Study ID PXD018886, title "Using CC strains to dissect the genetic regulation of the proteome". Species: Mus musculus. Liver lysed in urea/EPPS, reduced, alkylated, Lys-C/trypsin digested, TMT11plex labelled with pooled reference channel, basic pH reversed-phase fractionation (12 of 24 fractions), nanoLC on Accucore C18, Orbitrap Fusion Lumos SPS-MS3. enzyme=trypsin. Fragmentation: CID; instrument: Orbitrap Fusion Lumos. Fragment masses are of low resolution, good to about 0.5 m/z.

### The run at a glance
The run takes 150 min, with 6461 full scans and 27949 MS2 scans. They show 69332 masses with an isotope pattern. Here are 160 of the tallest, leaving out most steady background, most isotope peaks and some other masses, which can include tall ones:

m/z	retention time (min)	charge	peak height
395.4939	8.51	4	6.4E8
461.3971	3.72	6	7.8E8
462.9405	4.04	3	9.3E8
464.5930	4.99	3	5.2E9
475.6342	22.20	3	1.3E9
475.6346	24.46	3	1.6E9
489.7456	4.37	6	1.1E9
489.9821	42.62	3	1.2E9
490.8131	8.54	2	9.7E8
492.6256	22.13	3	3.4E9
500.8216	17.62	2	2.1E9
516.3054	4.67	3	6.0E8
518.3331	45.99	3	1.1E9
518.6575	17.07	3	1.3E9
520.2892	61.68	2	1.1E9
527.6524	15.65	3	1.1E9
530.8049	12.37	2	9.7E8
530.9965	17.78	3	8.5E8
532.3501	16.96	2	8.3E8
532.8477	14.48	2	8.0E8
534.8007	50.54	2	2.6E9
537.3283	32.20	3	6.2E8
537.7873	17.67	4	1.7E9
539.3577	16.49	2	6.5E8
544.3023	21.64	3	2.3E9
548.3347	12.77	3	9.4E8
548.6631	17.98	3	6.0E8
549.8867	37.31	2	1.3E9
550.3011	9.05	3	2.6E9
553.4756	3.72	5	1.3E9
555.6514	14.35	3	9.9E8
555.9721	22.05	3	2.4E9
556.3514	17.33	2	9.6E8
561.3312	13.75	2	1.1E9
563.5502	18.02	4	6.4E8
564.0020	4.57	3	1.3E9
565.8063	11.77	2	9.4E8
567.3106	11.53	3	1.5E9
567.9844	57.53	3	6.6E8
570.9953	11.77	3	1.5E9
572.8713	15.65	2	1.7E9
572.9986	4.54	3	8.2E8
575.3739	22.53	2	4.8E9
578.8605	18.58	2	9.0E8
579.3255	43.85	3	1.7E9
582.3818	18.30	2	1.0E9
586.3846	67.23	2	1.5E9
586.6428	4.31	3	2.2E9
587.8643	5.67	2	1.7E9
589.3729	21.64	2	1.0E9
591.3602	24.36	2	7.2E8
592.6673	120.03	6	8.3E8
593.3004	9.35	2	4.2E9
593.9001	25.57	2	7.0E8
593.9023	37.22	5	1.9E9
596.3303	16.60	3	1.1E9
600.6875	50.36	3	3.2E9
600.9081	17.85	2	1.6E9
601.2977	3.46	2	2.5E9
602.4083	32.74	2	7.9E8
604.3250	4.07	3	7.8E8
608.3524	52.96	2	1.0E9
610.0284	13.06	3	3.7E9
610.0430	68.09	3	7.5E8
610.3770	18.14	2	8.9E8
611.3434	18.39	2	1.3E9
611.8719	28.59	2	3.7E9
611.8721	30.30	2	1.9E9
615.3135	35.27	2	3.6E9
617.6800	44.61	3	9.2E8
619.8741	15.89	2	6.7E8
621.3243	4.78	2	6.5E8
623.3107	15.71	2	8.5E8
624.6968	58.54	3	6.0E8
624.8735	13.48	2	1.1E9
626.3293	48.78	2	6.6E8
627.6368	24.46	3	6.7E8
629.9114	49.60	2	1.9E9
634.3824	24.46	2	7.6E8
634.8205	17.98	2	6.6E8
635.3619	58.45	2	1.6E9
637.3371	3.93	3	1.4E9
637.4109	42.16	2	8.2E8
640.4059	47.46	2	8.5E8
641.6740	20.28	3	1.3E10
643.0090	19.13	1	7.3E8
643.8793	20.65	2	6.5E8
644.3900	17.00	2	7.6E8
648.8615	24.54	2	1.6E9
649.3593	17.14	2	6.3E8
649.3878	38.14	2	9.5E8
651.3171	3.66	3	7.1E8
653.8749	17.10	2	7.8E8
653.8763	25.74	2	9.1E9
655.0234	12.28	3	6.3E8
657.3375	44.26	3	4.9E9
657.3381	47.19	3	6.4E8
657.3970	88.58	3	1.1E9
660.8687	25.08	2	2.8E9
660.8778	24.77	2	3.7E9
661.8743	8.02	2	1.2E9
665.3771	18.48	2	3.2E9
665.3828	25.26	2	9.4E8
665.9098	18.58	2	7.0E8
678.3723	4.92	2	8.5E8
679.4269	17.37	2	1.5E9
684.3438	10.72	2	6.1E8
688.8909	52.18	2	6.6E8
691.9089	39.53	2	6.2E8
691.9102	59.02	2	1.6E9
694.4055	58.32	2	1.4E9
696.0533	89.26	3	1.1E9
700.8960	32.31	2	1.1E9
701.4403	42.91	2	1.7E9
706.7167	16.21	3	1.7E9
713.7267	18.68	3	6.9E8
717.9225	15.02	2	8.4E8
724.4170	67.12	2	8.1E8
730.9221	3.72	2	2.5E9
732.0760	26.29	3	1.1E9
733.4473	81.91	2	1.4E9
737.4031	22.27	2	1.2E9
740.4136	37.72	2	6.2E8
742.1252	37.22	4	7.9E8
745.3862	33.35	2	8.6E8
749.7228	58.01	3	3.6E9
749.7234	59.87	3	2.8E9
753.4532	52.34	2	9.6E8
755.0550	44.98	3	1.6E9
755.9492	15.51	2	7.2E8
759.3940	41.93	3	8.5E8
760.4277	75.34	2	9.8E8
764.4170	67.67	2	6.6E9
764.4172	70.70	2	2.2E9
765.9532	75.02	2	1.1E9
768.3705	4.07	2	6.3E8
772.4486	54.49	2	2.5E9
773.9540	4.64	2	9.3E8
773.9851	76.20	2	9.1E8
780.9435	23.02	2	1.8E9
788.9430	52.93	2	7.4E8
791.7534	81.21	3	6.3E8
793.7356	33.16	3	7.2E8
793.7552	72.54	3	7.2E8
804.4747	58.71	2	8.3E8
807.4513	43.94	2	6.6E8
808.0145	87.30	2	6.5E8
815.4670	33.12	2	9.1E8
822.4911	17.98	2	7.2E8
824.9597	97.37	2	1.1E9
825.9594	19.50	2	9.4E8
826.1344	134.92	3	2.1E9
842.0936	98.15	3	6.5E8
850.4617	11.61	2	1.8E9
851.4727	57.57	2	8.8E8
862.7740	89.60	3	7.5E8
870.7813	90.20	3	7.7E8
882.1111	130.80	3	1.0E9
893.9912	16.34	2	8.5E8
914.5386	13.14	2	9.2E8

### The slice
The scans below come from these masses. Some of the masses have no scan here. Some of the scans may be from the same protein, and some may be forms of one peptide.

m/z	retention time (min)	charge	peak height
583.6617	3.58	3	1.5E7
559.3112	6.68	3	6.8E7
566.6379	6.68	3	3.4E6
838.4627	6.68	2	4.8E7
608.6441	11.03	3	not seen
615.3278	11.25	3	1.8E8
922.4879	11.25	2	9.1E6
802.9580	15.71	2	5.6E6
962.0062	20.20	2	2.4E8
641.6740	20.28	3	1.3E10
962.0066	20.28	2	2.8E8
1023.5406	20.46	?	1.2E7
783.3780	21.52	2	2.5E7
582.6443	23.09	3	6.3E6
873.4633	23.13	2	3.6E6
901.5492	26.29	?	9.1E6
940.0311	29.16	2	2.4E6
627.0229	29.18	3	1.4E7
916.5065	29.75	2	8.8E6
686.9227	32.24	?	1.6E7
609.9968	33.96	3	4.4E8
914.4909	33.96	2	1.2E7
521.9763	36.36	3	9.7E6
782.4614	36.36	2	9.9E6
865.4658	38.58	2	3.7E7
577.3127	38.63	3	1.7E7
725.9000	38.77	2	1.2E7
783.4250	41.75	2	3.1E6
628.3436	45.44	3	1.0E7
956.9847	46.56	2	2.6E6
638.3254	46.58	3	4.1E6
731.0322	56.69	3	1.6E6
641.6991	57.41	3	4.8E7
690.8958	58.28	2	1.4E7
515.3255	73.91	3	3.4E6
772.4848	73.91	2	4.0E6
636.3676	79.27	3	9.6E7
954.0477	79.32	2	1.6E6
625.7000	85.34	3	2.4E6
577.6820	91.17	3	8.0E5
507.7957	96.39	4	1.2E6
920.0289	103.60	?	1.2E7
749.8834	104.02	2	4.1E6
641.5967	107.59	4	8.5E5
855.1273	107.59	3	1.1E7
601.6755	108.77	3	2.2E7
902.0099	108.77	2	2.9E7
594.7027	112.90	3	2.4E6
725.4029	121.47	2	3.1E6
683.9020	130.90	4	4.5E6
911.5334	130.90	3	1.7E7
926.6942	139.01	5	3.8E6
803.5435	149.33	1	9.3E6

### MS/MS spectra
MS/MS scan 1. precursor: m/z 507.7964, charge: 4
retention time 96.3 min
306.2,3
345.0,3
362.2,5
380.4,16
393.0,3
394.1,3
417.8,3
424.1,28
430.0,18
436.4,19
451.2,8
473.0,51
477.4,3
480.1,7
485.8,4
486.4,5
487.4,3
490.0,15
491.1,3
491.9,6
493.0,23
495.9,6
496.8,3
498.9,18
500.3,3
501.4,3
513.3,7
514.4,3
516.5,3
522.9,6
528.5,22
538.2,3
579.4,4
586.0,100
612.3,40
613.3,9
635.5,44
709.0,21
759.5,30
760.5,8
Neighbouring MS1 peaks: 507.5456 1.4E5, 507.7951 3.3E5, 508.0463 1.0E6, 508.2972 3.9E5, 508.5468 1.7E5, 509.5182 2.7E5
Possible identities:
1) [TMT6plex]-IIGVFVDALPHVPEHR 99%
Protein: HEAT repeat-containing protein 1 (Heatr1, G3X9B1)
Peak assignments: y4 at 538.2, y7++ at 436.4, y8++ at 493.0, y9++ at 528.5, y10++ at 586.0, y11++ at 635.5, y12++ at 709.0, y12+++ at 473.0, b3 at 513.3, b4 at 612.3, b5 at 759.5, b5++ at 380.4, b6++ at 430.0, b8++ at 522.9, b9++ at 579.4, y11+++ or y3-NH3 at 424.1, b3 iso1 at 514.4, b4 iso1 at 613.3, b5 iso1 at 760.5

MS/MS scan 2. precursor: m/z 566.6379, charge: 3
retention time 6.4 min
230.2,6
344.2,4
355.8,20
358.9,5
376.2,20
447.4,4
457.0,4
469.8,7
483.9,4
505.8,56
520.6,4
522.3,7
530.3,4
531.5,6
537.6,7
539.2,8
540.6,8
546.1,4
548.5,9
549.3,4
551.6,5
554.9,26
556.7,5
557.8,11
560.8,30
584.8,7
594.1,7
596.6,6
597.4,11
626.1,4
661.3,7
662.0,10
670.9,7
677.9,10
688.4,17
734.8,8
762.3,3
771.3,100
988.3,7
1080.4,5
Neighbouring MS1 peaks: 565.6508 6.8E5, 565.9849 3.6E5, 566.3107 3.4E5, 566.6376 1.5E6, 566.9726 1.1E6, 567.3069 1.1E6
Possible identities: no reliable match

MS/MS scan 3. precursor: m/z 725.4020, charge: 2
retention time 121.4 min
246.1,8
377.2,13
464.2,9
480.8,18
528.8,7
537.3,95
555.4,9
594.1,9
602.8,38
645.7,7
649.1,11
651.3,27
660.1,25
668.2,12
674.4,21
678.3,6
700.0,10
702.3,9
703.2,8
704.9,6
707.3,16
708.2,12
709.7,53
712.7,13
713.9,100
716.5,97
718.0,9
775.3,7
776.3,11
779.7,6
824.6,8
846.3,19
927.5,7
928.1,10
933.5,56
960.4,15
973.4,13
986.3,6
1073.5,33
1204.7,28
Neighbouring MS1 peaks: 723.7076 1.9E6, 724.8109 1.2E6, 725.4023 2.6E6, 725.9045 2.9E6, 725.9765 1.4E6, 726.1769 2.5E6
Possible identities:
1) [TMT6plex]-FSPLTANLMNL 99%
Protein: ATP synthase peripheral stalk subunit OSCP, mitochondrial (Atp5po, Q9DB20)
Peak assignments: y2 at 246.1, y7 at 776.3, y10 at 1073.5, b2 at 464.2, b4 at 674.4, b5 at 775.3, b6 at 846.3, b7 at 960.4, b9 at 1204.7, b1 or y3 at 377.2, parent-H2O++ at 716.5

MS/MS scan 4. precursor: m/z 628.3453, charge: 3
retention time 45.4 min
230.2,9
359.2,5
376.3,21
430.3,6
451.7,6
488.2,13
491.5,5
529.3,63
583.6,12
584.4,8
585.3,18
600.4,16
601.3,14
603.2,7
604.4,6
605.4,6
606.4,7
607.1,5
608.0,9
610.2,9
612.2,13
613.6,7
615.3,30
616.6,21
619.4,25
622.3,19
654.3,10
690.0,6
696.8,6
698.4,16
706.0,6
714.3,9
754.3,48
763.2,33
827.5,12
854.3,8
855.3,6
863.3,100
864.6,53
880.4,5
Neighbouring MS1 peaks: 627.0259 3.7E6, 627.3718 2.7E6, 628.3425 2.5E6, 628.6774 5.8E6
Possible identities:
1) [TMT6plex]-EEIIPVAPEYDK[TMT6plex] with a sodium ion in place of a proton (+21.982 Da) (unlocalised) 90%
Protein: Medium-chain specific acyl-CoA dehydrogenase, mitochondrial (Acadm, P45952)
Peak assignments: y1 at 376.3, y3 at 654.3, y5++ at 451.7, y8++ at 585.3, y10++ at 698.4, y11++ at 763.2, b2 at 488.2, b4 at 714.3, b9++ at 615.3, b10++ at 696.8, b11++ at 754.3, b9-H2O++ at 606.4, parent-H2O+++ at 622.3

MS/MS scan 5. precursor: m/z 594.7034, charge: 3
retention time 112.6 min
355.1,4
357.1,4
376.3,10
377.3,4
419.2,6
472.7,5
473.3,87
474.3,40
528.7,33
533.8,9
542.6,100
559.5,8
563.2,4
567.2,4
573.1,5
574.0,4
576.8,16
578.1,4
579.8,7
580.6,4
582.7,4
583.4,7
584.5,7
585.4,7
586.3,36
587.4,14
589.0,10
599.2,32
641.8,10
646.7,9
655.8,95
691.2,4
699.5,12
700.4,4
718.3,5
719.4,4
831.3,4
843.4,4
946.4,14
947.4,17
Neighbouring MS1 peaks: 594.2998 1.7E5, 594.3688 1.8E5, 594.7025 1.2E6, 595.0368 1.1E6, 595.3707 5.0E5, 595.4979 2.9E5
Possible identities:
1) [TMT6plex]-FELVIDHLIPK[TMT6plex] 99%
Protein: HEAT repeat-containing protein 1 (Heatr1, G3X9B1)
Peak assignments: y1 at 376.3, y2 at 473.3, y3 at 586.3, y4 at 699.5, b4 at 718.3, b7++ at 542.6, b8++ at 599.2, b9++ at 655.8, b7-H2O++ or b7-NH3++ at 533.8, parent-H2O+++ at 589.0, y3 iso1 at 587.4

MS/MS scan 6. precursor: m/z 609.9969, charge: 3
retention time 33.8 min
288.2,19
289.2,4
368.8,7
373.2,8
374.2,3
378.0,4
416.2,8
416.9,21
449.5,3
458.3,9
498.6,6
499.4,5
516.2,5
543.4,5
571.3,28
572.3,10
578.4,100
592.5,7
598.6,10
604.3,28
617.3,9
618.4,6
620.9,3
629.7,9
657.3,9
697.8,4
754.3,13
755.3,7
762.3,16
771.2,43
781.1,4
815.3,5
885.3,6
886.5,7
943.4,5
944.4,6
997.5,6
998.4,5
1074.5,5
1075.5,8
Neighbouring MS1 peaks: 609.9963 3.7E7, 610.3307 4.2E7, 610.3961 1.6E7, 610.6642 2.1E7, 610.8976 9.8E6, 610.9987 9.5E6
Possible identities:
1) [TMT6plex]-NNIPFQMHTVELR 99%
Protein: Glutathione S-transferase theta-1 (Gstt1, Q64471)
Peak assignments: y2 at 288.2, y3 at 416.9, y4 at 516.2, y5 at 617.3, y6 at 754.3, y6++ at 378.0, y7 at 885.3, y10++ at 629.7, b2 at 458.3, b3 at 571.3, b5 at 815.3, b6 at 943.4, b7 at 1074.5, b9++ at 657.3, b11++ at 771.2, a3 at 543.4, b11-NH3++ or b11-H2O++ at 762.3, parent-H2O+++ at 604.3, b3 iso1 at 572.3, y6 iso1 at 755.3

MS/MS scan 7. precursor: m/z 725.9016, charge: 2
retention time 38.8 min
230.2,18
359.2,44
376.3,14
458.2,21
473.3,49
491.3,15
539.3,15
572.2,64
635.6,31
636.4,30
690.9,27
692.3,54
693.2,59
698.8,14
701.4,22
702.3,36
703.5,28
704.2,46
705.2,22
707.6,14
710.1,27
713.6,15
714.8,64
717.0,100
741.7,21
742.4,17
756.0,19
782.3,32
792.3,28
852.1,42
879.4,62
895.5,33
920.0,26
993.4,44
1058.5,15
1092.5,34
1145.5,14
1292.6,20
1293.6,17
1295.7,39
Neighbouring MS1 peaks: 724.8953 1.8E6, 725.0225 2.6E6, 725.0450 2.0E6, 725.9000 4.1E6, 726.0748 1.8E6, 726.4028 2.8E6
Possible identities:
1) [TMT6plex]-EVNPLLYSMR 99%
Protein: Z-DNA-binding protein 1 (Zbp1, Q9QY24)
Peak assignments: y6 at 782.3, y7 at 879.4, y8 at 993.4, y9 at 1092.5, b1 at 359.2, b2 at 458.2, b3 at 572.2, b6 at 895.5, b7 at 1058.5, b8 at 1145.5, parent-H2O++ at 717.0

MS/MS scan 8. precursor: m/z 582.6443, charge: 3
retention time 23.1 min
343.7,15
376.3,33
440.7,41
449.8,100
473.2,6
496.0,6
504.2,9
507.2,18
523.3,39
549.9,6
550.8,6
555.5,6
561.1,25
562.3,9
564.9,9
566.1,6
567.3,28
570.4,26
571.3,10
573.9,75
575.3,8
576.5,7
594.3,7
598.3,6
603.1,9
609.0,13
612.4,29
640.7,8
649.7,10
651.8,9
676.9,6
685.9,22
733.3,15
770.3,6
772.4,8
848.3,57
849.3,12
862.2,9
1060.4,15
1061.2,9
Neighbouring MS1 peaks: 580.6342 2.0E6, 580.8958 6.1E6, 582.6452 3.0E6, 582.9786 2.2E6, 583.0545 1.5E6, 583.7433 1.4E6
Possible identities:
1) [TMT6plex]-IQVYDPDYM[Oxidation]K[TMT6plex] 99%
Protein: Cytochrome P450 4A12A (Cyp4a12a, Q91WL5) (or a close relative)
Peak assignments: y1 at 376.3, y2 at 523.3, y3++ at 343.7, y5++ at 449.8, y6++ at 507.2, b3 at 570.4, b4 at 733.3, b5 at 848.3, b6++ at 473.2, b7 at 1060.4, b8++ at 612.4, b9++ at 685.9, y5-H2O++ at 440.7, b9-H2O++ at 676.9, parent-H2O+++ at 576.5, b3 iso1 at 571.3, b5 iso1 at 849.3

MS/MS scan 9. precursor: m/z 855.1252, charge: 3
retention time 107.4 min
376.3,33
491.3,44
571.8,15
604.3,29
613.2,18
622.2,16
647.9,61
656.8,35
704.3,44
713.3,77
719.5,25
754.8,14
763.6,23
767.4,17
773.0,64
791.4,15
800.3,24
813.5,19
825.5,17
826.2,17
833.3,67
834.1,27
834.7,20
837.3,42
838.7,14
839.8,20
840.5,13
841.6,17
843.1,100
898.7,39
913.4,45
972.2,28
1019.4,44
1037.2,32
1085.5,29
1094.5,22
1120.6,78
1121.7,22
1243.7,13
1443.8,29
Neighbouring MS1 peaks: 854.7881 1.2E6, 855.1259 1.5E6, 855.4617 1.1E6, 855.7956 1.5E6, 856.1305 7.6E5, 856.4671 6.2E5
Possible identities:
1) [TMT6plex]-EIQSLLGDGTSITWNDLDK[TMT6plex] 99%
Protein: Cytochrome P450 4A12A (Cyp4a12a, Q91WL5)
Peak assignments: y1 at 376.3, y2 at 491.3, y3 at 604.3, y4 at 719.5, y5 at 833.3, y6 at 1019.4, y7 at 1120.6, y13++ at 826.2, b5 at 800.3, b6 at 913.4, b8 at 1085.5, b9++ at 571.8, b10 at 1243.7, b10++ at 622.2, b12 at 1443.8, b13++ at 773.0, b17++ at 1037.2, b10-H2O++ at 613.2, b11-H2O++ at 656.8, b12-H2O++ at 713.3, y5 iso1 at 834.1, y7 iso1 at 1121.7

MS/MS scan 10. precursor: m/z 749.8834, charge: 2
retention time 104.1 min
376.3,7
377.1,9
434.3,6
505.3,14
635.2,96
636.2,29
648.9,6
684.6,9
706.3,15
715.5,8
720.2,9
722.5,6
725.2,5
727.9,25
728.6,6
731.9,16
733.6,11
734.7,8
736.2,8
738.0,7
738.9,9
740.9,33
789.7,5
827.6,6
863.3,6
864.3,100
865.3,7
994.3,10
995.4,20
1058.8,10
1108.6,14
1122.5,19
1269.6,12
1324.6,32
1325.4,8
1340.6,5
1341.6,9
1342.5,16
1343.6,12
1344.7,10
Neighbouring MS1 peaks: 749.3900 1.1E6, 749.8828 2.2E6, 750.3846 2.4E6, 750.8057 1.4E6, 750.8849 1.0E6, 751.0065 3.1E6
Possible identities:
1) [TMT6plex]-FGAMLDMLTDR 99%
Protein: CDP-diacylglycerol--inositol 3-phosphatidyltransferase (Cdipt, Q8VDP6)
Peak assignments: y5 at 635.2, y7 at 863.3, y8 at 994.3, y10 at 1122.5, b1 at 377.1, b2 at 434.3, b3 at 505.3, b6 at 864.3, b7 at 995.4, b8 at 1108.6, b10 at 1324.6, parent-H2O++ at 740.9, b6 iso1 at 865.3

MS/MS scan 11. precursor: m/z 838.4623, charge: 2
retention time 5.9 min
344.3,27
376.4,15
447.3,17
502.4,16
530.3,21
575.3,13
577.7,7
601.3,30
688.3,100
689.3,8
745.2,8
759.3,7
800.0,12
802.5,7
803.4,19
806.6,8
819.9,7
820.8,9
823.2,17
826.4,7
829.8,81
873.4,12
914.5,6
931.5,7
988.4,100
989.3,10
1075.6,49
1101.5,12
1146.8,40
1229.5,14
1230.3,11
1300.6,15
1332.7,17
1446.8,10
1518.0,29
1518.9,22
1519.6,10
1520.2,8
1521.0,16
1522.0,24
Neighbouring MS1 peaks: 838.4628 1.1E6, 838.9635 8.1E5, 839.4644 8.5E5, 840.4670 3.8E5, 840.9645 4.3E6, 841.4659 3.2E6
Possible identities:
1) [TMT6plex]-NWASGQDLQAK[TMT6plex] 99%
Protein: NADH dehydrogenase [ubiquinone] 1 alpha subcomplex subunit 7 (Ndufa7, Q9Z1P6)
Peak assignments: y1 at 376.4, y2 at 447.3, y3 at 575.3, y5 at 803.4, y6 at 931.5, y8 at 1075.6, y9 at 1146.8, y10 at 1332.7, b1 at 344.3, b2 at 530.3, b3 at 601.3, b5 at 745.2, b6 at 873.4, b8 at 1101.5, b9 at 1229.5, b10 at 1300.6, y6-NH3 at 914.5, a2 at 502.4, y4 or b4 at 688.3, y7 or b7 at 988.4, parent-H2O++ at 829.8

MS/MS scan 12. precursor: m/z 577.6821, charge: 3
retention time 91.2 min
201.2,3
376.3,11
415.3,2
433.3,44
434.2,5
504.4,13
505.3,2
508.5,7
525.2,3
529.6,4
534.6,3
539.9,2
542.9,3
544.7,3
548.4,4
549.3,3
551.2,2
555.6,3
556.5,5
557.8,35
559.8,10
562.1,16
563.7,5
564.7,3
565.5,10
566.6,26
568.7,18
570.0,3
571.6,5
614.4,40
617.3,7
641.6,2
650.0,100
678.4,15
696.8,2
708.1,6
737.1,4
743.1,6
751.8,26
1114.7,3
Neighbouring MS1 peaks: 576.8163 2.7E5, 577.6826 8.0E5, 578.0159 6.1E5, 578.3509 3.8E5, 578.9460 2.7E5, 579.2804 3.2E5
Possible identities:
1) [TMT6plex]-SLEDLDLVIAGK[TMT6plex] 99%
Protein: AT-rich interactive domain-containing protein 5B (Arid5b, Q8BM75)
Peak assignments: y1 at 376.3, y2 at 433.3, y3 at 504.4, y4 at 617.3, y8++ at 529.6, y11++ at 708.1, b7++ at 508.5, b8 at 1114.7, b8++ at 557.8, b9++ at 614.4, b10++ at 650.0, b11++ at 678.4, y2 iso1 at 434.2, y3 iso1 at 505.3

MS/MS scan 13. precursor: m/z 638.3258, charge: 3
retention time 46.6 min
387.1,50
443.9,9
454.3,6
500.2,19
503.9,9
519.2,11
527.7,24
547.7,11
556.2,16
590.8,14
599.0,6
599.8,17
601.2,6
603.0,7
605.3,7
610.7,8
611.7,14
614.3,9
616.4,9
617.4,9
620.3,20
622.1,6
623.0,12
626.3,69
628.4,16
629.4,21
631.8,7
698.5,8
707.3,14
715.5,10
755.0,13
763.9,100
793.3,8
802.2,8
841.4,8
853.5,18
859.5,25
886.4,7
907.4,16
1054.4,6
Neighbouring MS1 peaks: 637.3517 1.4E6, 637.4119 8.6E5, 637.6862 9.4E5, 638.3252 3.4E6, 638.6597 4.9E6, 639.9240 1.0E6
Possible identities:
1) [TMT6plex]-ISSFENFGSSQLPDR 99%
Protein: Pro-interleukin-16 (Il16, O54824)
Peak assignments: y3 at 387.1, y4 at 500.2, y5 at 628.4, y6 at 715.5, y7 at 802.2, y8 at 859.5, y9++ at 503.9, b5 at 793.3, b6 at 907.4, b6++ at 454.3, b7 at 1054.4, b7++ at 527.7, b8++ at 556.2, b9++ at 599.8, b11++ at 707.3, b12++ at 763.9, b9-H2O++ at 590.8, b12-H2O++ at 755.0

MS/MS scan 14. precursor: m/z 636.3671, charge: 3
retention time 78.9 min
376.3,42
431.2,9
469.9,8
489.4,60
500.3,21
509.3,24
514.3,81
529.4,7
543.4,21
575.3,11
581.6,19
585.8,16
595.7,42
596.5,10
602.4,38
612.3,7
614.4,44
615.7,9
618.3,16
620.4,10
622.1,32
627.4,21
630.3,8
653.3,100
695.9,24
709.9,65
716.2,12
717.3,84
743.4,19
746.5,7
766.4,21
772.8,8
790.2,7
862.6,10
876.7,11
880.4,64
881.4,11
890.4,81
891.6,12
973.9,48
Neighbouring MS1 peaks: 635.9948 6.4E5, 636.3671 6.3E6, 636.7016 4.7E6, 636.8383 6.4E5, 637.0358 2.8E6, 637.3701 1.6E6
Possible identities:
1) [TMT6plex]-MLTPAFHYDILK[TMT6plex] 99%
Protein: Cytochrome P450 4A12A (Cyp4a12a, Q91WL5) (or a close relative)
Peak assignments: y1 at 376.3, y2 at 489.4, y3 at 602.4, y5 at 880.4, y6++ at 509.3, y8++ at 618.3, b3 at 575.3, b5 at 743.4, b6 at 890.4, b7++ at 514.3, b8++ at 595.7, b9++ at 653.3, b10++ at 709.9, b11++ at 766.4, y6-H2O++ at 500.3, y4 or y10++ at 717.3, parent-H2O+++ at 630.3, y5 iso1 at 881.4

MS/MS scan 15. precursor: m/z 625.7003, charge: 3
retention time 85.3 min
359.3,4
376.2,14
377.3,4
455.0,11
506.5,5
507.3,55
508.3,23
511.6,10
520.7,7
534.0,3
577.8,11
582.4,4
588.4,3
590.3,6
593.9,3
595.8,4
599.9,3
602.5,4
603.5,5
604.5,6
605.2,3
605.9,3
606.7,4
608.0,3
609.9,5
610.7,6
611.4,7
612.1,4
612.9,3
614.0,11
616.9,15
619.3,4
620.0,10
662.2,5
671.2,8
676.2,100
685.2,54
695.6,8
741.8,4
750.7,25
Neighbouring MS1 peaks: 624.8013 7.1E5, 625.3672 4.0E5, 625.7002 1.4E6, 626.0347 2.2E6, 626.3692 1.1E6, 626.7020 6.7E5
Possible identities:
1) [TMT6plex]-HITLMTLDTIMK[TMT6plex] 90%
Protein: Cytochrome P450 4A12A (Cyp4a12a, Q91WL5) (or a close relative)
Peak assignments: y1 at 376.2, y2 at 507.3, b8++ at 577.8, b10++ at 685.2, b11++ at 750.7, b6-H2O++ at 455.0, y1 iso1 at 377.3, y2 iso1 at 508.3

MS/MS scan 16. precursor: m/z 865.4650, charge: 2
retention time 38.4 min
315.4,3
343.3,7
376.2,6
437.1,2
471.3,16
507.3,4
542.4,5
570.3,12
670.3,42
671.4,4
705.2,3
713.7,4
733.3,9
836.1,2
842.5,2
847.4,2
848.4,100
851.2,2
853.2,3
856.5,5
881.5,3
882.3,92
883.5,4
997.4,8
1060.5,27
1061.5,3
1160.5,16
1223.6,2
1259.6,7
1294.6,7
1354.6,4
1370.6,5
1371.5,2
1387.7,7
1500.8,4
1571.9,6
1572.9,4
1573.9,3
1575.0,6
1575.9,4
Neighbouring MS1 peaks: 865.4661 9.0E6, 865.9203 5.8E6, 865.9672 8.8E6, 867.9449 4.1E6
Compared with scan 8, the neutral mass is about 16.00 Da lighter. The peaks in common include that scan's b3, b4, b5, b7 and y1. Moved by the same mass: that scan's y2 to 507.3.
Possible identities:
1) [TMT6plex]-IQVYDPDYMK[TMT6plex] 99%
Protein: Cytochrome P450 4A12A (Cyp4a12a, Q91WL5) (or a close relative)
Peak assignments: y1 at 376.2, y2 at 507.3, y3 at 670.3, y5 at 882.3, y6 at 997.4, y7 at 1160.5, y8 at 1259.6, y9 at 1387.7, b1 at 343.3, b2 at 471.3, b3 at 570.3, b4 at 733.3, b5 at 848.4, b7 at 1060.5, b8 at 1223.6, b9 at 1354.6, y9-NH3 at 1370.6, a1 at 315.4, a3 at 542.4, parent-H2O++ at 856.5, y3 iso1 at 671.4, y5 iso1 at 883.5, b7 iso1 at 1061.5, y9-NH3 iso1 at 1371.5

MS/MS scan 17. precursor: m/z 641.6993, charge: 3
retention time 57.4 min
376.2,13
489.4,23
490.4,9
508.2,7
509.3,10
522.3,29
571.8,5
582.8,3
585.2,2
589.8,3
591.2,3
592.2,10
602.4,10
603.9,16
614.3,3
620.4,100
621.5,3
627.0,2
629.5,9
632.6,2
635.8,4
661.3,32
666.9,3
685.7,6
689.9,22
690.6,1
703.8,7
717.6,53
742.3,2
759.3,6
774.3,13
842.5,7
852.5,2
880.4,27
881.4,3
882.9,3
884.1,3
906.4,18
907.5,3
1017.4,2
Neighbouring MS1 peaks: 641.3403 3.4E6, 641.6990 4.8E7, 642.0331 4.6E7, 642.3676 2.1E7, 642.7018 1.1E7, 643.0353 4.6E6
Relative to scan 14, the neutral mass is about 16.00 Da heavier. The peaks in common include that scan's y1, y2, y3, y5 and y6++. Shifted by that mass, divided by the ion's charge: that scan's b3 to 591.2, b5 to 759.3, b6 to 906.4, b7++ to 522.3, b8++ to 603.9.
Possible identities:
1) [TMT6plex]-M[Oxidation]LTPAFHYDILK[TMT6plex] 99%
Protein: Cytochrome P450 4A12A (Cyp4a12a, Q91WL5) (or a close relative)
Peak assignments: y1 at 376.2, y2 at 489.4, y3 at 602.4, y5 at 880.4, y6 at 1017.4, y6++ at 509.3, y7++ at 582.8, y9++ at 666.9, b3 at 591.2, b5 at 759.3, b6 at 906.4, b7++ at 522.3, b8++ at 603.9, b9++ at 661.3, y10++ or y4 at 717.6, b11++ or y11++ at 774.3, parent-H2O+++ at 635.8, y2 iso1 at 490.4, y5 iso1 at 881.4, b6 iso1 at 907.5

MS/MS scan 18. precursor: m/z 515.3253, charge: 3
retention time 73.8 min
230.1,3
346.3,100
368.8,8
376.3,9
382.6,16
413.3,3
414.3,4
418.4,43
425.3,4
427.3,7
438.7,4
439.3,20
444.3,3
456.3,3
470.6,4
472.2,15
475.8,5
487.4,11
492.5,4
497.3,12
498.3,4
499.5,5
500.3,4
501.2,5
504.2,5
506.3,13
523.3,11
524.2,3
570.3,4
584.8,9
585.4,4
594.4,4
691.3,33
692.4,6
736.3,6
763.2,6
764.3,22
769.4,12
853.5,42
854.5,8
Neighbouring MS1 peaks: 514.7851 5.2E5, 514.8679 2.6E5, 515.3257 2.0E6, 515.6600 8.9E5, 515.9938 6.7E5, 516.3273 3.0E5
Possible identities:
1) [TMT6plex]-VQLPSVPAFK[TMT6plex] 99%
Protein: Agrin (Agrn, A2ASQ1)
Peak assignments: y1 at 376.3, y2 at 523.3, y3 at 594.4, y4 at 691.3, y4++ at 346.3, b3 at 570.3, b6 at 853.5, b6++ at 427.3, b7++ at 475.8, b9++ at 584.8, y2-NH3 at 506.3, b6-H2O++ at 418.4, y6++ or b2-H2O at 439.3, y2 iso1 at 524.2, y4 iso1 at 692.4, b6 iso1 at 854.5

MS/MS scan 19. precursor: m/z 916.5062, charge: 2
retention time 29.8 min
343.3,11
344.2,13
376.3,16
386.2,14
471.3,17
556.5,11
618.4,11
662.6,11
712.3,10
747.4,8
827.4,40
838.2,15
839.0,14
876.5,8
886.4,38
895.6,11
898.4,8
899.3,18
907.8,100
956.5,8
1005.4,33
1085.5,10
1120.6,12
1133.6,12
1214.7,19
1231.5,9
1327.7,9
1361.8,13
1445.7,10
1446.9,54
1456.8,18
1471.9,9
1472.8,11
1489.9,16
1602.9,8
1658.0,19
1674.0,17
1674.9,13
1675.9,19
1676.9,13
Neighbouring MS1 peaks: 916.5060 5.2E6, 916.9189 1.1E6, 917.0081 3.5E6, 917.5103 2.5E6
Possible identities:
1) [TMT6plex]-IQLQDEEELEK[TMT6plex] 99%
Protein: Cytochrome P450 4A12A (Cyp4a12a, Q91WL5)
Peak assignments: y1 at 376.3, y3 at 618.4, y4 at 747.4, y5 at 876.5, y6 at 1005.4, y7 at 1120.6, y9 at 1361.8, y10 at 1489.9, b1 at 343.3, b2 at 471.3, b5 at 827.4, b6 at 956.5, b7 at 1085.5, b8 at 1214.7, b9 at 1327.7, b10 at 1456.8, y10-H2O at 1471.9, y10-NH3 at 1472.8, a3 at 556.5, parent-H2O++ at 907.8

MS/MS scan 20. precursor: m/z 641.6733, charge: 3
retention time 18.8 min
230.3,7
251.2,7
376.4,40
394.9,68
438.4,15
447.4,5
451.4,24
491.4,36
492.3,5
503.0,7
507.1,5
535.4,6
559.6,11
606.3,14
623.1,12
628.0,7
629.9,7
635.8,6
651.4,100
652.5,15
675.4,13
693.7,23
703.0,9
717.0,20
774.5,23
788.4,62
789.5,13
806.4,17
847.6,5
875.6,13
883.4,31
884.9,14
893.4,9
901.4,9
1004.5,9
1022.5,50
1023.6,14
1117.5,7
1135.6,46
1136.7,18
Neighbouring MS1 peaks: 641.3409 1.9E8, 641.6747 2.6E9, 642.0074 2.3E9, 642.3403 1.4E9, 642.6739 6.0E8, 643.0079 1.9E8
Possible identities:
1) [TMT6plex]-GTFASLSELHC[Carbamidomethyl]DK[TMT6plex] 99%
Protein: Hemoglobin subunit beta-1 (Hbb-b1, P02088) (or a close relative)
Peak assignments: y1 at 376.4, y2 at 491.4, y3 at 651.4, y4 at 788.4, y5 at 901.4, y5++ at 451.4, y7 at 1117.5, b3 at 535.4, b4 at 606.3, b6 at 806.4, b7 at 893.4, b7++ at 447.4, b8 at 1022.5, b9 at 1135.6, b11++ at 717.0, b12++ at 774.5, y5-H2O at 883.4, b5-H2O at 675.4, b7-H2O++ at 438.4, b8-H2O at 1004.5, b8-H2O++ at 503.0, b10-H2O++ at 628.0, b6-H2O++ or y4++ at 394.9, y7++ or b9-H2O++ at 559.6, parent-H2O+++ at 635.8, y2 iso1 at 492.3, y3 iso1 at 652.5, y4 iso1 at 789.5, b8 iso1 at 1023.6, b9 iso1 at 1136.7

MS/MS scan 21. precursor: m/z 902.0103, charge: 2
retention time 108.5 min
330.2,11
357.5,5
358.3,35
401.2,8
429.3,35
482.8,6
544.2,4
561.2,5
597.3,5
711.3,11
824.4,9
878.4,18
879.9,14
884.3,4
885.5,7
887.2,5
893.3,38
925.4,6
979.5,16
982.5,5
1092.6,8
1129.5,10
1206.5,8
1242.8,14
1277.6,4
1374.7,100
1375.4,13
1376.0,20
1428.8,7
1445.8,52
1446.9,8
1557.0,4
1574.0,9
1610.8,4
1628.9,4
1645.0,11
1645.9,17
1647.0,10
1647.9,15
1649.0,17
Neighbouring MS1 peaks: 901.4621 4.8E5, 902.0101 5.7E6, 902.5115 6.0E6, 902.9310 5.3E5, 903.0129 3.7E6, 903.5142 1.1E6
Possible identities:
1) [TMT6plex]-QAPANLTGFLWSLR 99%
Protein: Solute carrier organic anion transporter family member 1B2 (Slco1b2, Q9JJL3)
Peak assignments: y4 at 561.2, y7 at 878.4, y8 at 979.5, y9 at 1092.6, y10 at 1206.5, y11 at 1277.6, y12 at 1374.7, y13 at 1445.8, b1 at 358.3, b2 at 429.3, b4 at 597.3, b5 at 711.3, b6 at 824.4, b7 at 925.4, b8 at 982.5, b9 at 1129.5, b10 at 1242.8, b11 at 1428.8, b13 at 1628.9, y4-NH3 at 544.2, b13-H2O at 1610.8, a1 at 330.2, a2 at 401.2, parent-H2O++ at 893.3, y13 iso1 at 1446.9

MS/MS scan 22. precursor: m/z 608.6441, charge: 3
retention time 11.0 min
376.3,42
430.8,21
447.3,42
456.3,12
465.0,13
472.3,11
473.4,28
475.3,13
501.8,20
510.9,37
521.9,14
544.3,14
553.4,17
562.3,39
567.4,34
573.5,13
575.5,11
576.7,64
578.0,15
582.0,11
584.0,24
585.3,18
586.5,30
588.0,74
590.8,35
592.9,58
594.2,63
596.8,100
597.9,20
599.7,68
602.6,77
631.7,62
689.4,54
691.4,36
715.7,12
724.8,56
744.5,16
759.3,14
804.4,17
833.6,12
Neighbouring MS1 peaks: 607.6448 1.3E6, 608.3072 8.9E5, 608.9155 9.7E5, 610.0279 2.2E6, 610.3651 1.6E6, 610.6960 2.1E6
Possible identities:
1) [TMT6plex]-MNHFTC[Carbamidomethyl]LEDAK[TMT6plex] 99%
Protein: Protein mono-ADP-ribosyltransferase PARP3 (Parp3, Q3ULW8)
Peak assignments: y1 at 376.3, y2 at 447.3, y3 at 562.3, y4 at 691.4, y5 at 804.4, b2 at 475.3, b4 at 759.3, b5++ at 430.8, b6++ at 510.9, b7++ at 567.4, b8++ at 631.7, b9++ at 689.4, b10++ at 724.8, y3-H2O at 544.3, b6-H2O++ at 501.8, parent-H2O+++ at 602.6

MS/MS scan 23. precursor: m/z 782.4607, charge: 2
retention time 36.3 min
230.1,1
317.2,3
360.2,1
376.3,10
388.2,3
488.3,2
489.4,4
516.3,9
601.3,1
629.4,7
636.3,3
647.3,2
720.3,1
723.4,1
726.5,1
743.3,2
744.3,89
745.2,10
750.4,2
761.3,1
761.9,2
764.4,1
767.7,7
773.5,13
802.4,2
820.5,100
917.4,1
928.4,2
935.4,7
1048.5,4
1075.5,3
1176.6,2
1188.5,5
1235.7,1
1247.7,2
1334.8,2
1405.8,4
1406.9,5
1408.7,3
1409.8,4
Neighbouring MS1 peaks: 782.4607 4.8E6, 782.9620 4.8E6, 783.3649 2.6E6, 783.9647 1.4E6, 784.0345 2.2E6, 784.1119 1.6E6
Possible identities:
1) [TMT6plex]-SAQLDPSFIK[TMT6plex] 99%
Protein: 3-mercaptopyruvate sulfurtransferase (Mpst, Q99J99)
Peak assignments: y1 at 376.3, y2 at 489.4, y3 at 636.3, y4 at 723.4, y5 at 820.5, y6 at 935.4, y7 at 1048.5, y9 at 1247.7, b1 at 317.2, b2 at 388.2, b3 at 516.3, b4 at 629.4, b5 at 744.3, b8 at 1075.5, b9 at 1188.5, a2 at 360.2, parent-H2O++ at 773.5, b5 iso1 at 745.2

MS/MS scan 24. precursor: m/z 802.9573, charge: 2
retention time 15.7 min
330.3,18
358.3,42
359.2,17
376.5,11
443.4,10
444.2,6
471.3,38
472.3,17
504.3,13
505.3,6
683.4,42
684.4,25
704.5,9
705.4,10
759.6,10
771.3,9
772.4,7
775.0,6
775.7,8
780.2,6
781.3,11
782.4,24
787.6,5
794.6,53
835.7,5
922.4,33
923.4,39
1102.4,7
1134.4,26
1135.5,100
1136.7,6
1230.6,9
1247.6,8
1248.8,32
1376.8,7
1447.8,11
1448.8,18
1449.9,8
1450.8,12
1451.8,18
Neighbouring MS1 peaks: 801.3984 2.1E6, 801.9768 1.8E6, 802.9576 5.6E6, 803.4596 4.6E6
Possible identities:
1) [TMT6plex]-QLPDSMTVQK[TMT6plex] 99%
Protein: Tubulin-specific chaperone E (Tbce, Q8CIV8)
Peak assignments: y1 at 376.5, y2 at 504.3, y4 at 704.5, y5 at 835.7, y6 at 922.4, y8 at 1134.4, y9 at 1247.6, b1 at 358.3, b2 at 471.3, b4 at 683.4, a1 at 330.3, a2 at 443.4

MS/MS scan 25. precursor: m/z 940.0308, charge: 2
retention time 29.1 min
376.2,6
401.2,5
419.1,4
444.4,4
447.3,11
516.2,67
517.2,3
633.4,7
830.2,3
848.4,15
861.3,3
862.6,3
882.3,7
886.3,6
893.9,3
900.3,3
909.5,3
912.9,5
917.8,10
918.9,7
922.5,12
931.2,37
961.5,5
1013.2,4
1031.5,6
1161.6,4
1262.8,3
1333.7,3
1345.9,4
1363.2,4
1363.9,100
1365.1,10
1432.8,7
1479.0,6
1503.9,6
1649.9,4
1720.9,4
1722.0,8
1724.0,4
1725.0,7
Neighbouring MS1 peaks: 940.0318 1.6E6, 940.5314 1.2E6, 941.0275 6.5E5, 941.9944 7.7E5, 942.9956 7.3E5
Possible identities:
1) [TMT6plex]-GNN[Deamidated]TTSLLSQSVAK[TMT6plex] 98%
Protein: Cytochrome b-c1 complex subunit 2, mitochondrial (Uqcrc2, Q9DB77)
Peak assignments: y1 at 376.2, y2 at 447.3, y4 at 633.4, y6 at 848.4, y7 at 961.5, y9 at 1161.6, y10 at 1262.8, y11 at 1363.9, y12 at 1479.0, b2 at 401.2, b3 at 516.2, b8 at 1031.5, b11 at 1333.7, b12 at 1432.8, b13 at 1503.9, y11-H2O at 1345.9, b7-H2O at 900.3, parent-H2O++ at 931.2, b3 iso1 at 517.2

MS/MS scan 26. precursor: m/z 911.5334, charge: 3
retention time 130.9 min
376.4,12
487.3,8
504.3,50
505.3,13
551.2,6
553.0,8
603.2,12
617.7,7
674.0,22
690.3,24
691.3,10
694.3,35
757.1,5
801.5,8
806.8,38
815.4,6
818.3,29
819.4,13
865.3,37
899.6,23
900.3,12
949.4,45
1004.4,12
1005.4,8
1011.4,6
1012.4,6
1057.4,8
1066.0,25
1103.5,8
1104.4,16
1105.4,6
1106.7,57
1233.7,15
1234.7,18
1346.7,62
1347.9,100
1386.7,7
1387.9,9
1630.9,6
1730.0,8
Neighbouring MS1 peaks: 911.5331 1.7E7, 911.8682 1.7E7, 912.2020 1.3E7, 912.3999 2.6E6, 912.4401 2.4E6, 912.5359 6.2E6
Possible identities:
1) [TMT6plex]-LLLGYSDIEIPSVVSVQSVQK[TMT6plex] 99%
Protein: Zinc finger and BTB domain-containing protein 20 (Zbtb20, Q8K0L9)
Peak assignments: y1 at 376.4, y2 at 504.3, y3 at 603.2, y4 at 690.3, y5 at 818.3, y7 at 1004.4, y8 at 1103.5, y11 at 1386.7, y11++ at 694.3, b8 at 1104.4, b9 at 1233.7, b10 at 1346.7, b10++ at 674.0, b14++ at 865.3, b18++ at 1066.0, y2-NH3 at 487.3, y5-NH3 at 801.5, b3-H2O at 551.2, b12-H2O++ at 757.1, b16-H2O++ at 949.4, b15-H2O++ or y6-H2O at 899.6, y2 iso1 at 505.3, y4 iso1 at 691.3, y5 iso1 at 819.4, y7 iso1 at 1005.4, b8 iso1 at 1105.4

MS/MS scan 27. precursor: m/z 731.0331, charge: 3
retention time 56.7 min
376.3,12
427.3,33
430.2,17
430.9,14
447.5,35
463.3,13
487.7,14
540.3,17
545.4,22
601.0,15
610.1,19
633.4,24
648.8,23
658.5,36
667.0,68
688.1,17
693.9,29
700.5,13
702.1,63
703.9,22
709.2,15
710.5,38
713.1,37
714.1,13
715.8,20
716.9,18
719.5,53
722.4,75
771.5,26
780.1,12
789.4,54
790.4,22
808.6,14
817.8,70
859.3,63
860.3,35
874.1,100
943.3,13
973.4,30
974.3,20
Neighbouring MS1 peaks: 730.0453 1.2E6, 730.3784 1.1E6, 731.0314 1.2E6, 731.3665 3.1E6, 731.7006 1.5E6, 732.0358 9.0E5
Possible identities:
1) [TMT6plex]-MIVDTPGFQNPEWGGSAR 90%
Protein: Unconventional myosin-XVIIIa (Myo18a, Q9JMH9)
Peak assignments: y5 at 447.5, y6 at 633.4, y8 at 859.3, y9 at 973.4, y9++ at 487.7, y13++ at 702.1, b5 at 789.4, b9++ at 610.1, b10++ at 667.0, b11++ at 715.8, b12++ at 780.1, b9-H2O++ at 601.0, a3 at 545.4, y5-NH3 or y8++ at 430.2, b5 iso1 at 790.4, y8 iso1 at 860.3, y9 iso1 at 974.3

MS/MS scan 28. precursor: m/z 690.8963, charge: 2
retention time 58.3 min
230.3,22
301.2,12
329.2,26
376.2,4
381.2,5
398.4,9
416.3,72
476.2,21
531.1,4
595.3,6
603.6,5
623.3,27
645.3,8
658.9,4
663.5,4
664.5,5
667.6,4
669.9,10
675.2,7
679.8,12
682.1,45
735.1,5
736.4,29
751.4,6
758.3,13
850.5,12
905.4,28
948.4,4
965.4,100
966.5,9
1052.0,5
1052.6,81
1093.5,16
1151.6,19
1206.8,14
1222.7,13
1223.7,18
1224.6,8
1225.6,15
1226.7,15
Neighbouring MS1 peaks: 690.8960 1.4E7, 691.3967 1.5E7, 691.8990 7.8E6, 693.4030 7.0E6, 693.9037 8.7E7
Possible identities:
1) [TMT6plex]-VFFINDQLR 99%
Protein: Pleckstrin homology domain-containing family A member 7 (Plekha7, Q3UIL6)
Peak assignments: y3 at 416.3, y4 at 531.1, y5 at 645.3, y6 at 758.3, y7 at 905.4, y8 at 1052.6, b1 at 329.2, b2 at 476.2, b3 at 623.3, b4 at 736.4, b5 at 850.5, b6 at 965.4, b7 at 1093.5, b8 at 1206.8, b6-NH3 at 948.4, a1 at 301.2, a3 at 595.3, parent-H2O++ at 682.1, b6 iso1 at 966.5

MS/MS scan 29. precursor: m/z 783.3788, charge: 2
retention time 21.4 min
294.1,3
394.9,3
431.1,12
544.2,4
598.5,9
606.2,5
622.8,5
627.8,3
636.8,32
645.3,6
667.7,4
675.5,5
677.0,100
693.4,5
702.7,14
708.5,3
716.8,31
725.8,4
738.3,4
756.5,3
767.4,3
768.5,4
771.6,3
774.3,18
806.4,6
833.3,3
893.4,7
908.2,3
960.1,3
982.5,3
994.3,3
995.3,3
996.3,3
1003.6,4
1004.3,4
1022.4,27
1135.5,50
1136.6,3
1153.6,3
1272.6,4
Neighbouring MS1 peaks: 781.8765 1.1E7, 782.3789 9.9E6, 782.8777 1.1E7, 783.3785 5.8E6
Relative to scan 20, this peptide measures about 357.26 Da lighter. The peaks in common include scan 20's b4, b6, b7, b8, b9 and b11++. Moved by the same mass: that scan's y3 to 294.1 (y2 here), y4 to 431.1 (y3 here), y5 to 544.2 (y4 here).
Possible identities:
1) [TMT6plex]-GTFASLSELHC[Carbamidomethyl]D 99%
Protein: Hemoglobin subunit beta-1 (Hbb-b1, P02088) (or a close relative)
Peak assignments: y2 at 294.1, y3 at 431.1, y4 at 544.2, b4 at 606.2, b5 at 693.4, b6 at 806.4, b7 at 893.4, b8 at 1022.4, b9 at 1135.5, b10 at 1272.6, b10++ at 636.8, b11++ at 716.8, parent-H2O++ at 774.3, b9 iso1 at 1136.6

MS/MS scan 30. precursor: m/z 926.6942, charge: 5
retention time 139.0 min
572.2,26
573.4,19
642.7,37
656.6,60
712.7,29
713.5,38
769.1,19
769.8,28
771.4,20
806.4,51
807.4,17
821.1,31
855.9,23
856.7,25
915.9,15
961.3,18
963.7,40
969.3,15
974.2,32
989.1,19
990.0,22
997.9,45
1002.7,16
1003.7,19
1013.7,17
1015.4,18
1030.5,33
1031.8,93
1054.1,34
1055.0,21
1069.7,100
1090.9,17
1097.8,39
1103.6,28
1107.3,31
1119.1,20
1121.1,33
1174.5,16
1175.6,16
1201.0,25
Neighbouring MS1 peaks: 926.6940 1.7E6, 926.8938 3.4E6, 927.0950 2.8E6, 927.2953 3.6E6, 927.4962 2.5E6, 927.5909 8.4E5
Possible identities:
1) [TMT6plex]-IDDMLNVSGHLLSTAEVESALVEHEAVAEAAVVGHPHPVK[TMT6plex] 90%
Protein: Acetyl-coenzyme A synthetase, cytoplasmic (Acss2, Q9QXG4)
Peak assignments: y3 at 572.2, y5 at 806.4, y15++ at 855.9, y17++ at 989.1, y28+++ at 1031.8, y30+++ at 1107.3, b7 at 1030.5, b9 at 1174.5, b10++ at 656.6, b16++ at 963.7, b19++ or b30+++ at 1121.1, y5 iso1 at 807.4

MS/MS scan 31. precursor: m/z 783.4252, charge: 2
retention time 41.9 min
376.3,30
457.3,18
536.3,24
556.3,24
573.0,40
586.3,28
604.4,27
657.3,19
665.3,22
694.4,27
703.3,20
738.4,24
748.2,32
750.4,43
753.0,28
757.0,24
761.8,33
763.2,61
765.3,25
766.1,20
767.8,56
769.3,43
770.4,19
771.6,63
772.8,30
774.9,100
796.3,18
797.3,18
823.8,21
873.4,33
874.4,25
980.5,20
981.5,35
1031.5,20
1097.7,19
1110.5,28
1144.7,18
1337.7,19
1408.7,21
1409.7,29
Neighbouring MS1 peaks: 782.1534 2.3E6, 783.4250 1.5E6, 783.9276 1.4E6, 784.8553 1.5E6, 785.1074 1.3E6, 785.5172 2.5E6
Possible identities:
1) [TMT6plex]-NIEALMEC[Carbamidomethyl]K[TMT6plex] 99%
Protein: PHD finger protein 3 (Phf3, B2RQG2)
Peak assignments: y1 at 376.3, y2 at 536.3, y3 at 665.3, y4 at 796.3, y6 at 980.5, b2 at 457.3, b3 at 586.3, b4 at 657.3

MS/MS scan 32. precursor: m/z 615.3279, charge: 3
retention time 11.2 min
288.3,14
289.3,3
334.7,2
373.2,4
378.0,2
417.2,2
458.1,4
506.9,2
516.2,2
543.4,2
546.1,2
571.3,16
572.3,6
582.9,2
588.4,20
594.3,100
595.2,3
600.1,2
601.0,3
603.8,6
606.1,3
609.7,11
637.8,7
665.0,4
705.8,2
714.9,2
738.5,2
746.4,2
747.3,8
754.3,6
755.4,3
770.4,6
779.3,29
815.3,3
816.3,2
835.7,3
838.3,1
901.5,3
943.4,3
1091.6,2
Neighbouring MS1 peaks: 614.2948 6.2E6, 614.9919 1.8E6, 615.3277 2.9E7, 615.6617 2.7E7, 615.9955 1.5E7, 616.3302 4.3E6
Relative to scan 6, the neutral mass is about 15.99 Da heavier. Shared peaks include that scan's b2, b3, b5, b6, y2, y3, y4 and y6. Shifted by that mass, divided by the ion's charge: that scan's b9++ to 665.0, b11++ to 779.3, y7 to 901.5, y10++ to 637.8.
Possible identities:
1) [TMT6plex]-NNIPFQM[Oxidation]HTVELR 99%
Protein: Glutathione S-transferase theta-1 (Gstt1, Q64471)
Peak assignments: y2 at 288.3, y3 at 417.2, y4 at 516.2, y6 at 754.3, y7 at 901.5, y9++ at 588.4, y10++ at 637.8, b2 at 458.1, b3 at 571.3, b5 at 815.3, b6 at 943.4, b9++ at 665.0, b11++ at 779.3, b3 iso1 at 572.3, y6 iso1 at 755.4, b5 iso1 at 816.3

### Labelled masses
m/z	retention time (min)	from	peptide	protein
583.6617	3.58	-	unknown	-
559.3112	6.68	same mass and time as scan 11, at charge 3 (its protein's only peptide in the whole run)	[TMT6plex]-NWASGQDLQAK[TMT6plex]	Ndufa7 (rests on one peptide)
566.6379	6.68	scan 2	unknown	-
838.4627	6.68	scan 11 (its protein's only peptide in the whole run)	[TMT6plex]-NWASGQDLQAK[TMT6plex]	Ndufa7 (rests on one peptide)
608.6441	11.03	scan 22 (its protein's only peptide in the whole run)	[TMT6plex]-MNHFTC[Carbamidomethyl]LEDAK[TMT6plex]	Parp3 (rests on one peptide)
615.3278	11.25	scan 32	[TMT6plex]-NNIPFQM[Oxidation]HTVELR	Gstt1
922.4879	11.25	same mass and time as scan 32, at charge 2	[TMT6plex]-NNIPFQM[Oxidation]HTVELR	Gstt1
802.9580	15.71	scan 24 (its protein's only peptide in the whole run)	[TMT6plex]-QLPDSMTVQK[TMT6plex]	Tbce (rests on one peptide)
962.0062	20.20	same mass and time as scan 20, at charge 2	[TMT6plex]-GTFASLSELHC[Carbamidomethyl]DK[TMT6plex]	Hbb-b1 (or a close relative)
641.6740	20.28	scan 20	[TMT6plex]-GTFASLSELHC[Carbamidomethyl]DK[TMT6plex]	Hbb-b1 (or a close relative)
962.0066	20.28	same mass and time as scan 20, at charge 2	[TMT6plex]-GTFASLSELHC[Carbamidomethyl]DK[TMT6plex]	Hbb-b1 (or a close relative)
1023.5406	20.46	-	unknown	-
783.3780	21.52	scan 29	[TMT6plex]-GTFASLSELHC[Carbamidomethyl]D	Hbb-b1 (or a close relative)
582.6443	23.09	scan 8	[TMT6plex]-IQVYDPDYM[Oxidation]K[TMT6plex]	Cyp4a12a (or a close relative)
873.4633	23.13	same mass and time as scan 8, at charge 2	[TMT6plex]-IQVYDPDYM[Oxidation]K[TMT6plex]	Cyp4a12a (or a close relative)
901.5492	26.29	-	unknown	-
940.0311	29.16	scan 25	[TMT6plex]-GNN[Deamidated]TTSLLSQSVAK[TMT6plex]	Uqcrc2
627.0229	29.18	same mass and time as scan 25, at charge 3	[TMT6plex]-GNN[Deamidated]TTSLLSQSVAK[TMT6plex]	Uqcrc2
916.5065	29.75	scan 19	[TMT6plex]-IQLQDEEELEK[TMT6plex]	Cyp4a12a
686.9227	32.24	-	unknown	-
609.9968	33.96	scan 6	[TMT6plex]-NNIPFQMHTVELR	Gstt1
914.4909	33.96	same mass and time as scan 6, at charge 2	[TMT6plex]-NNIPFQMHTVELR	Gstt1
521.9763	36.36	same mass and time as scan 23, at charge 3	[TMT6plex]-SAQLDPSFIK[TMT6plex]	Mpst
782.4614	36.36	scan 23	[TMT6plex]-SAQLDPSFIK[TMT6plex]	Mpst
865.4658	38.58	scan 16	[TMT6plex]-IQVYDPDYMK[TMT6plex]	Cyp4a12a (or a close relative)
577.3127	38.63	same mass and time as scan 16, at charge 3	[TMT6plex]-IQVYDPDYMK[TMT6plex]	Cyp4a12a (or a close relative)
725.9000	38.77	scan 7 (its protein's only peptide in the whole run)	[TMT6plex]-EVNPLLYSMR	Zbp1 (rests on one peptide)
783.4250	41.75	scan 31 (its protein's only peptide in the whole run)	[TMT6plex]-NIEALMEC[Carbamidomethyl]K[TMT6plex]	Phf3 (rests on one peptide)
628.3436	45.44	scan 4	[TMT6plex]-EEIIPVAPEYDK[TMT6plex] with a sodium ion in place of a proton (+21.982 Da) (unlocalised)	Acadm
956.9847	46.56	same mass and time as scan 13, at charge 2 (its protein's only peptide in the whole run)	[TMT6plex]-ISSFENFGSSQLPDR	Il16 (rests on one peptide)
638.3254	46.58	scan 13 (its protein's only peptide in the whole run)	[TMT6plex]-ISSFENFGSSQLPDR	Il16 (rests on one peptide)
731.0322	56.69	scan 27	[TMT6plex]-MIVDTPGFQNPEWGGSAR	Myo18a
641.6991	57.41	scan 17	[TMT6plex]-M[Oxidation]LTPAFHYDILK[TMT6plex]	Cyp4a12a (or a close relative)
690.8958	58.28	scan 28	[TMT6plex]-VFFINDQLR	Plekha7
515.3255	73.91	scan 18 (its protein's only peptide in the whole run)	[TMT6plex]-VQLPSVPAFK[TMT6plex]	Agrn (rests on one peptide)
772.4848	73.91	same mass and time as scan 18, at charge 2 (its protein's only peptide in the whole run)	[TMT6plex]-VQLPSVPAFK[TMT6plex]	Agrn (rests on one peptide)
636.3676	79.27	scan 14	[TMT6plex]-MLTPAFHYDILK[TMT6plex]	Cyp4a12a (or a close relative)
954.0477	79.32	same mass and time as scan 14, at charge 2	[TMT6plex]-MLTPAFHYDILK[TMT6plex]	Cyp4a12a (or a close relative)
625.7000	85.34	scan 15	[TMT6plex]-HITLMTLDTIMK[TMT6plex]	Cyp4a12a (or a close relative)
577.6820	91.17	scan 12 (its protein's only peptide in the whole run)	[TMT6plex]-SLEDLDLVIAGK[TMT6plex]	Arid5b (rests on one peptide)
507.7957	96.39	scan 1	[TMT6plex]-IIGVFVDALPHVPEHR	Heatr1
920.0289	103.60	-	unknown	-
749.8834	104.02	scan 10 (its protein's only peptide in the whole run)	[TMT6plex]-FGAMLDMLTDR	Cdipt (rests on one peptide)
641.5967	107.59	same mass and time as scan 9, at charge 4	[TMT6plex]-EIQSLLGDGTSITWNDLDK[TMT6plex]	Cyp4a12a
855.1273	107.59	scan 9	[TMT6plex]-EIQSLLGDGTSITWNDLDK[TMT6plex]	Cyp4a12a
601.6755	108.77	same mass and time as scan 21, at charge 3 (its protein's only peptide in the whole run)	[TMT6plex]-QAPANLTGFLWSLR	Slco1b2 (rests on one peptide)
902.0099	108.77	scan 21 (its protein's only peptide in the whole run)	[TMT6plex]-QAPANLTGFLWSLR	Slco1b2 (rests on one peptide)
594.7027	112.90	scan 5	[TMT6plex]-FELVIDHLIPK[TMT6plex]	Heatr1
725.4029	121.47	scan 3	[TMT6plex]-FSPLTANLMNL	Atp5po
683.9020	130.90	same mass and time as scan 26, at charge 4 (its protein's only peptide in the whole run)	[TMT6plex]-LLLGYSDIEIPSVVSVQSVQK[TMT6plex]	Zbtb20 (rests on one peptide)
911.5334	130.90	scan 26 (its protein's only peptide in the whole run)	[TMT6plex]-LLLGYSDIEIPSVVSVQSVQK[TMT6plex]	Zbtb20 (rests on one peptide)
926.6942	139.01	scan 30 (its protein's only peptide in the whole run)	[TMT6plex]-IDDMLNVSGHLLSTAEVESALVEHEAVAEAAVVGHPHPVK[TMT6plex]	Acss2 (rests on one peptide)
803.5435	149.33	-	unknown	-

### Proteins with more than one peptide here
- Scans 1 and 5: 2 peptides of HEAT repeat-containing protein 1 (Heatr1, G3X9B1). These scans cover residues 952-962 and 1379-1394 of its 2143 residues.
- Scans 8, 9, 14, 15, 16, 17 and 19: 5 peptides of Cytochrome P450 4A12A (Cyp4a12a, Q91WL5). These scans cover residues 95-104, 143-154, 186-197, 270-280 and 348-366 of its 508 residues. 3 of the peptides could also come from a close relative.
- Scans 20 and 29: 2 peptides of Hemoglobin subunit beta-1 (Hbb-b1, P02088). These scans cover residues 84-96 of its 147 residues. Each could also come from a close relative.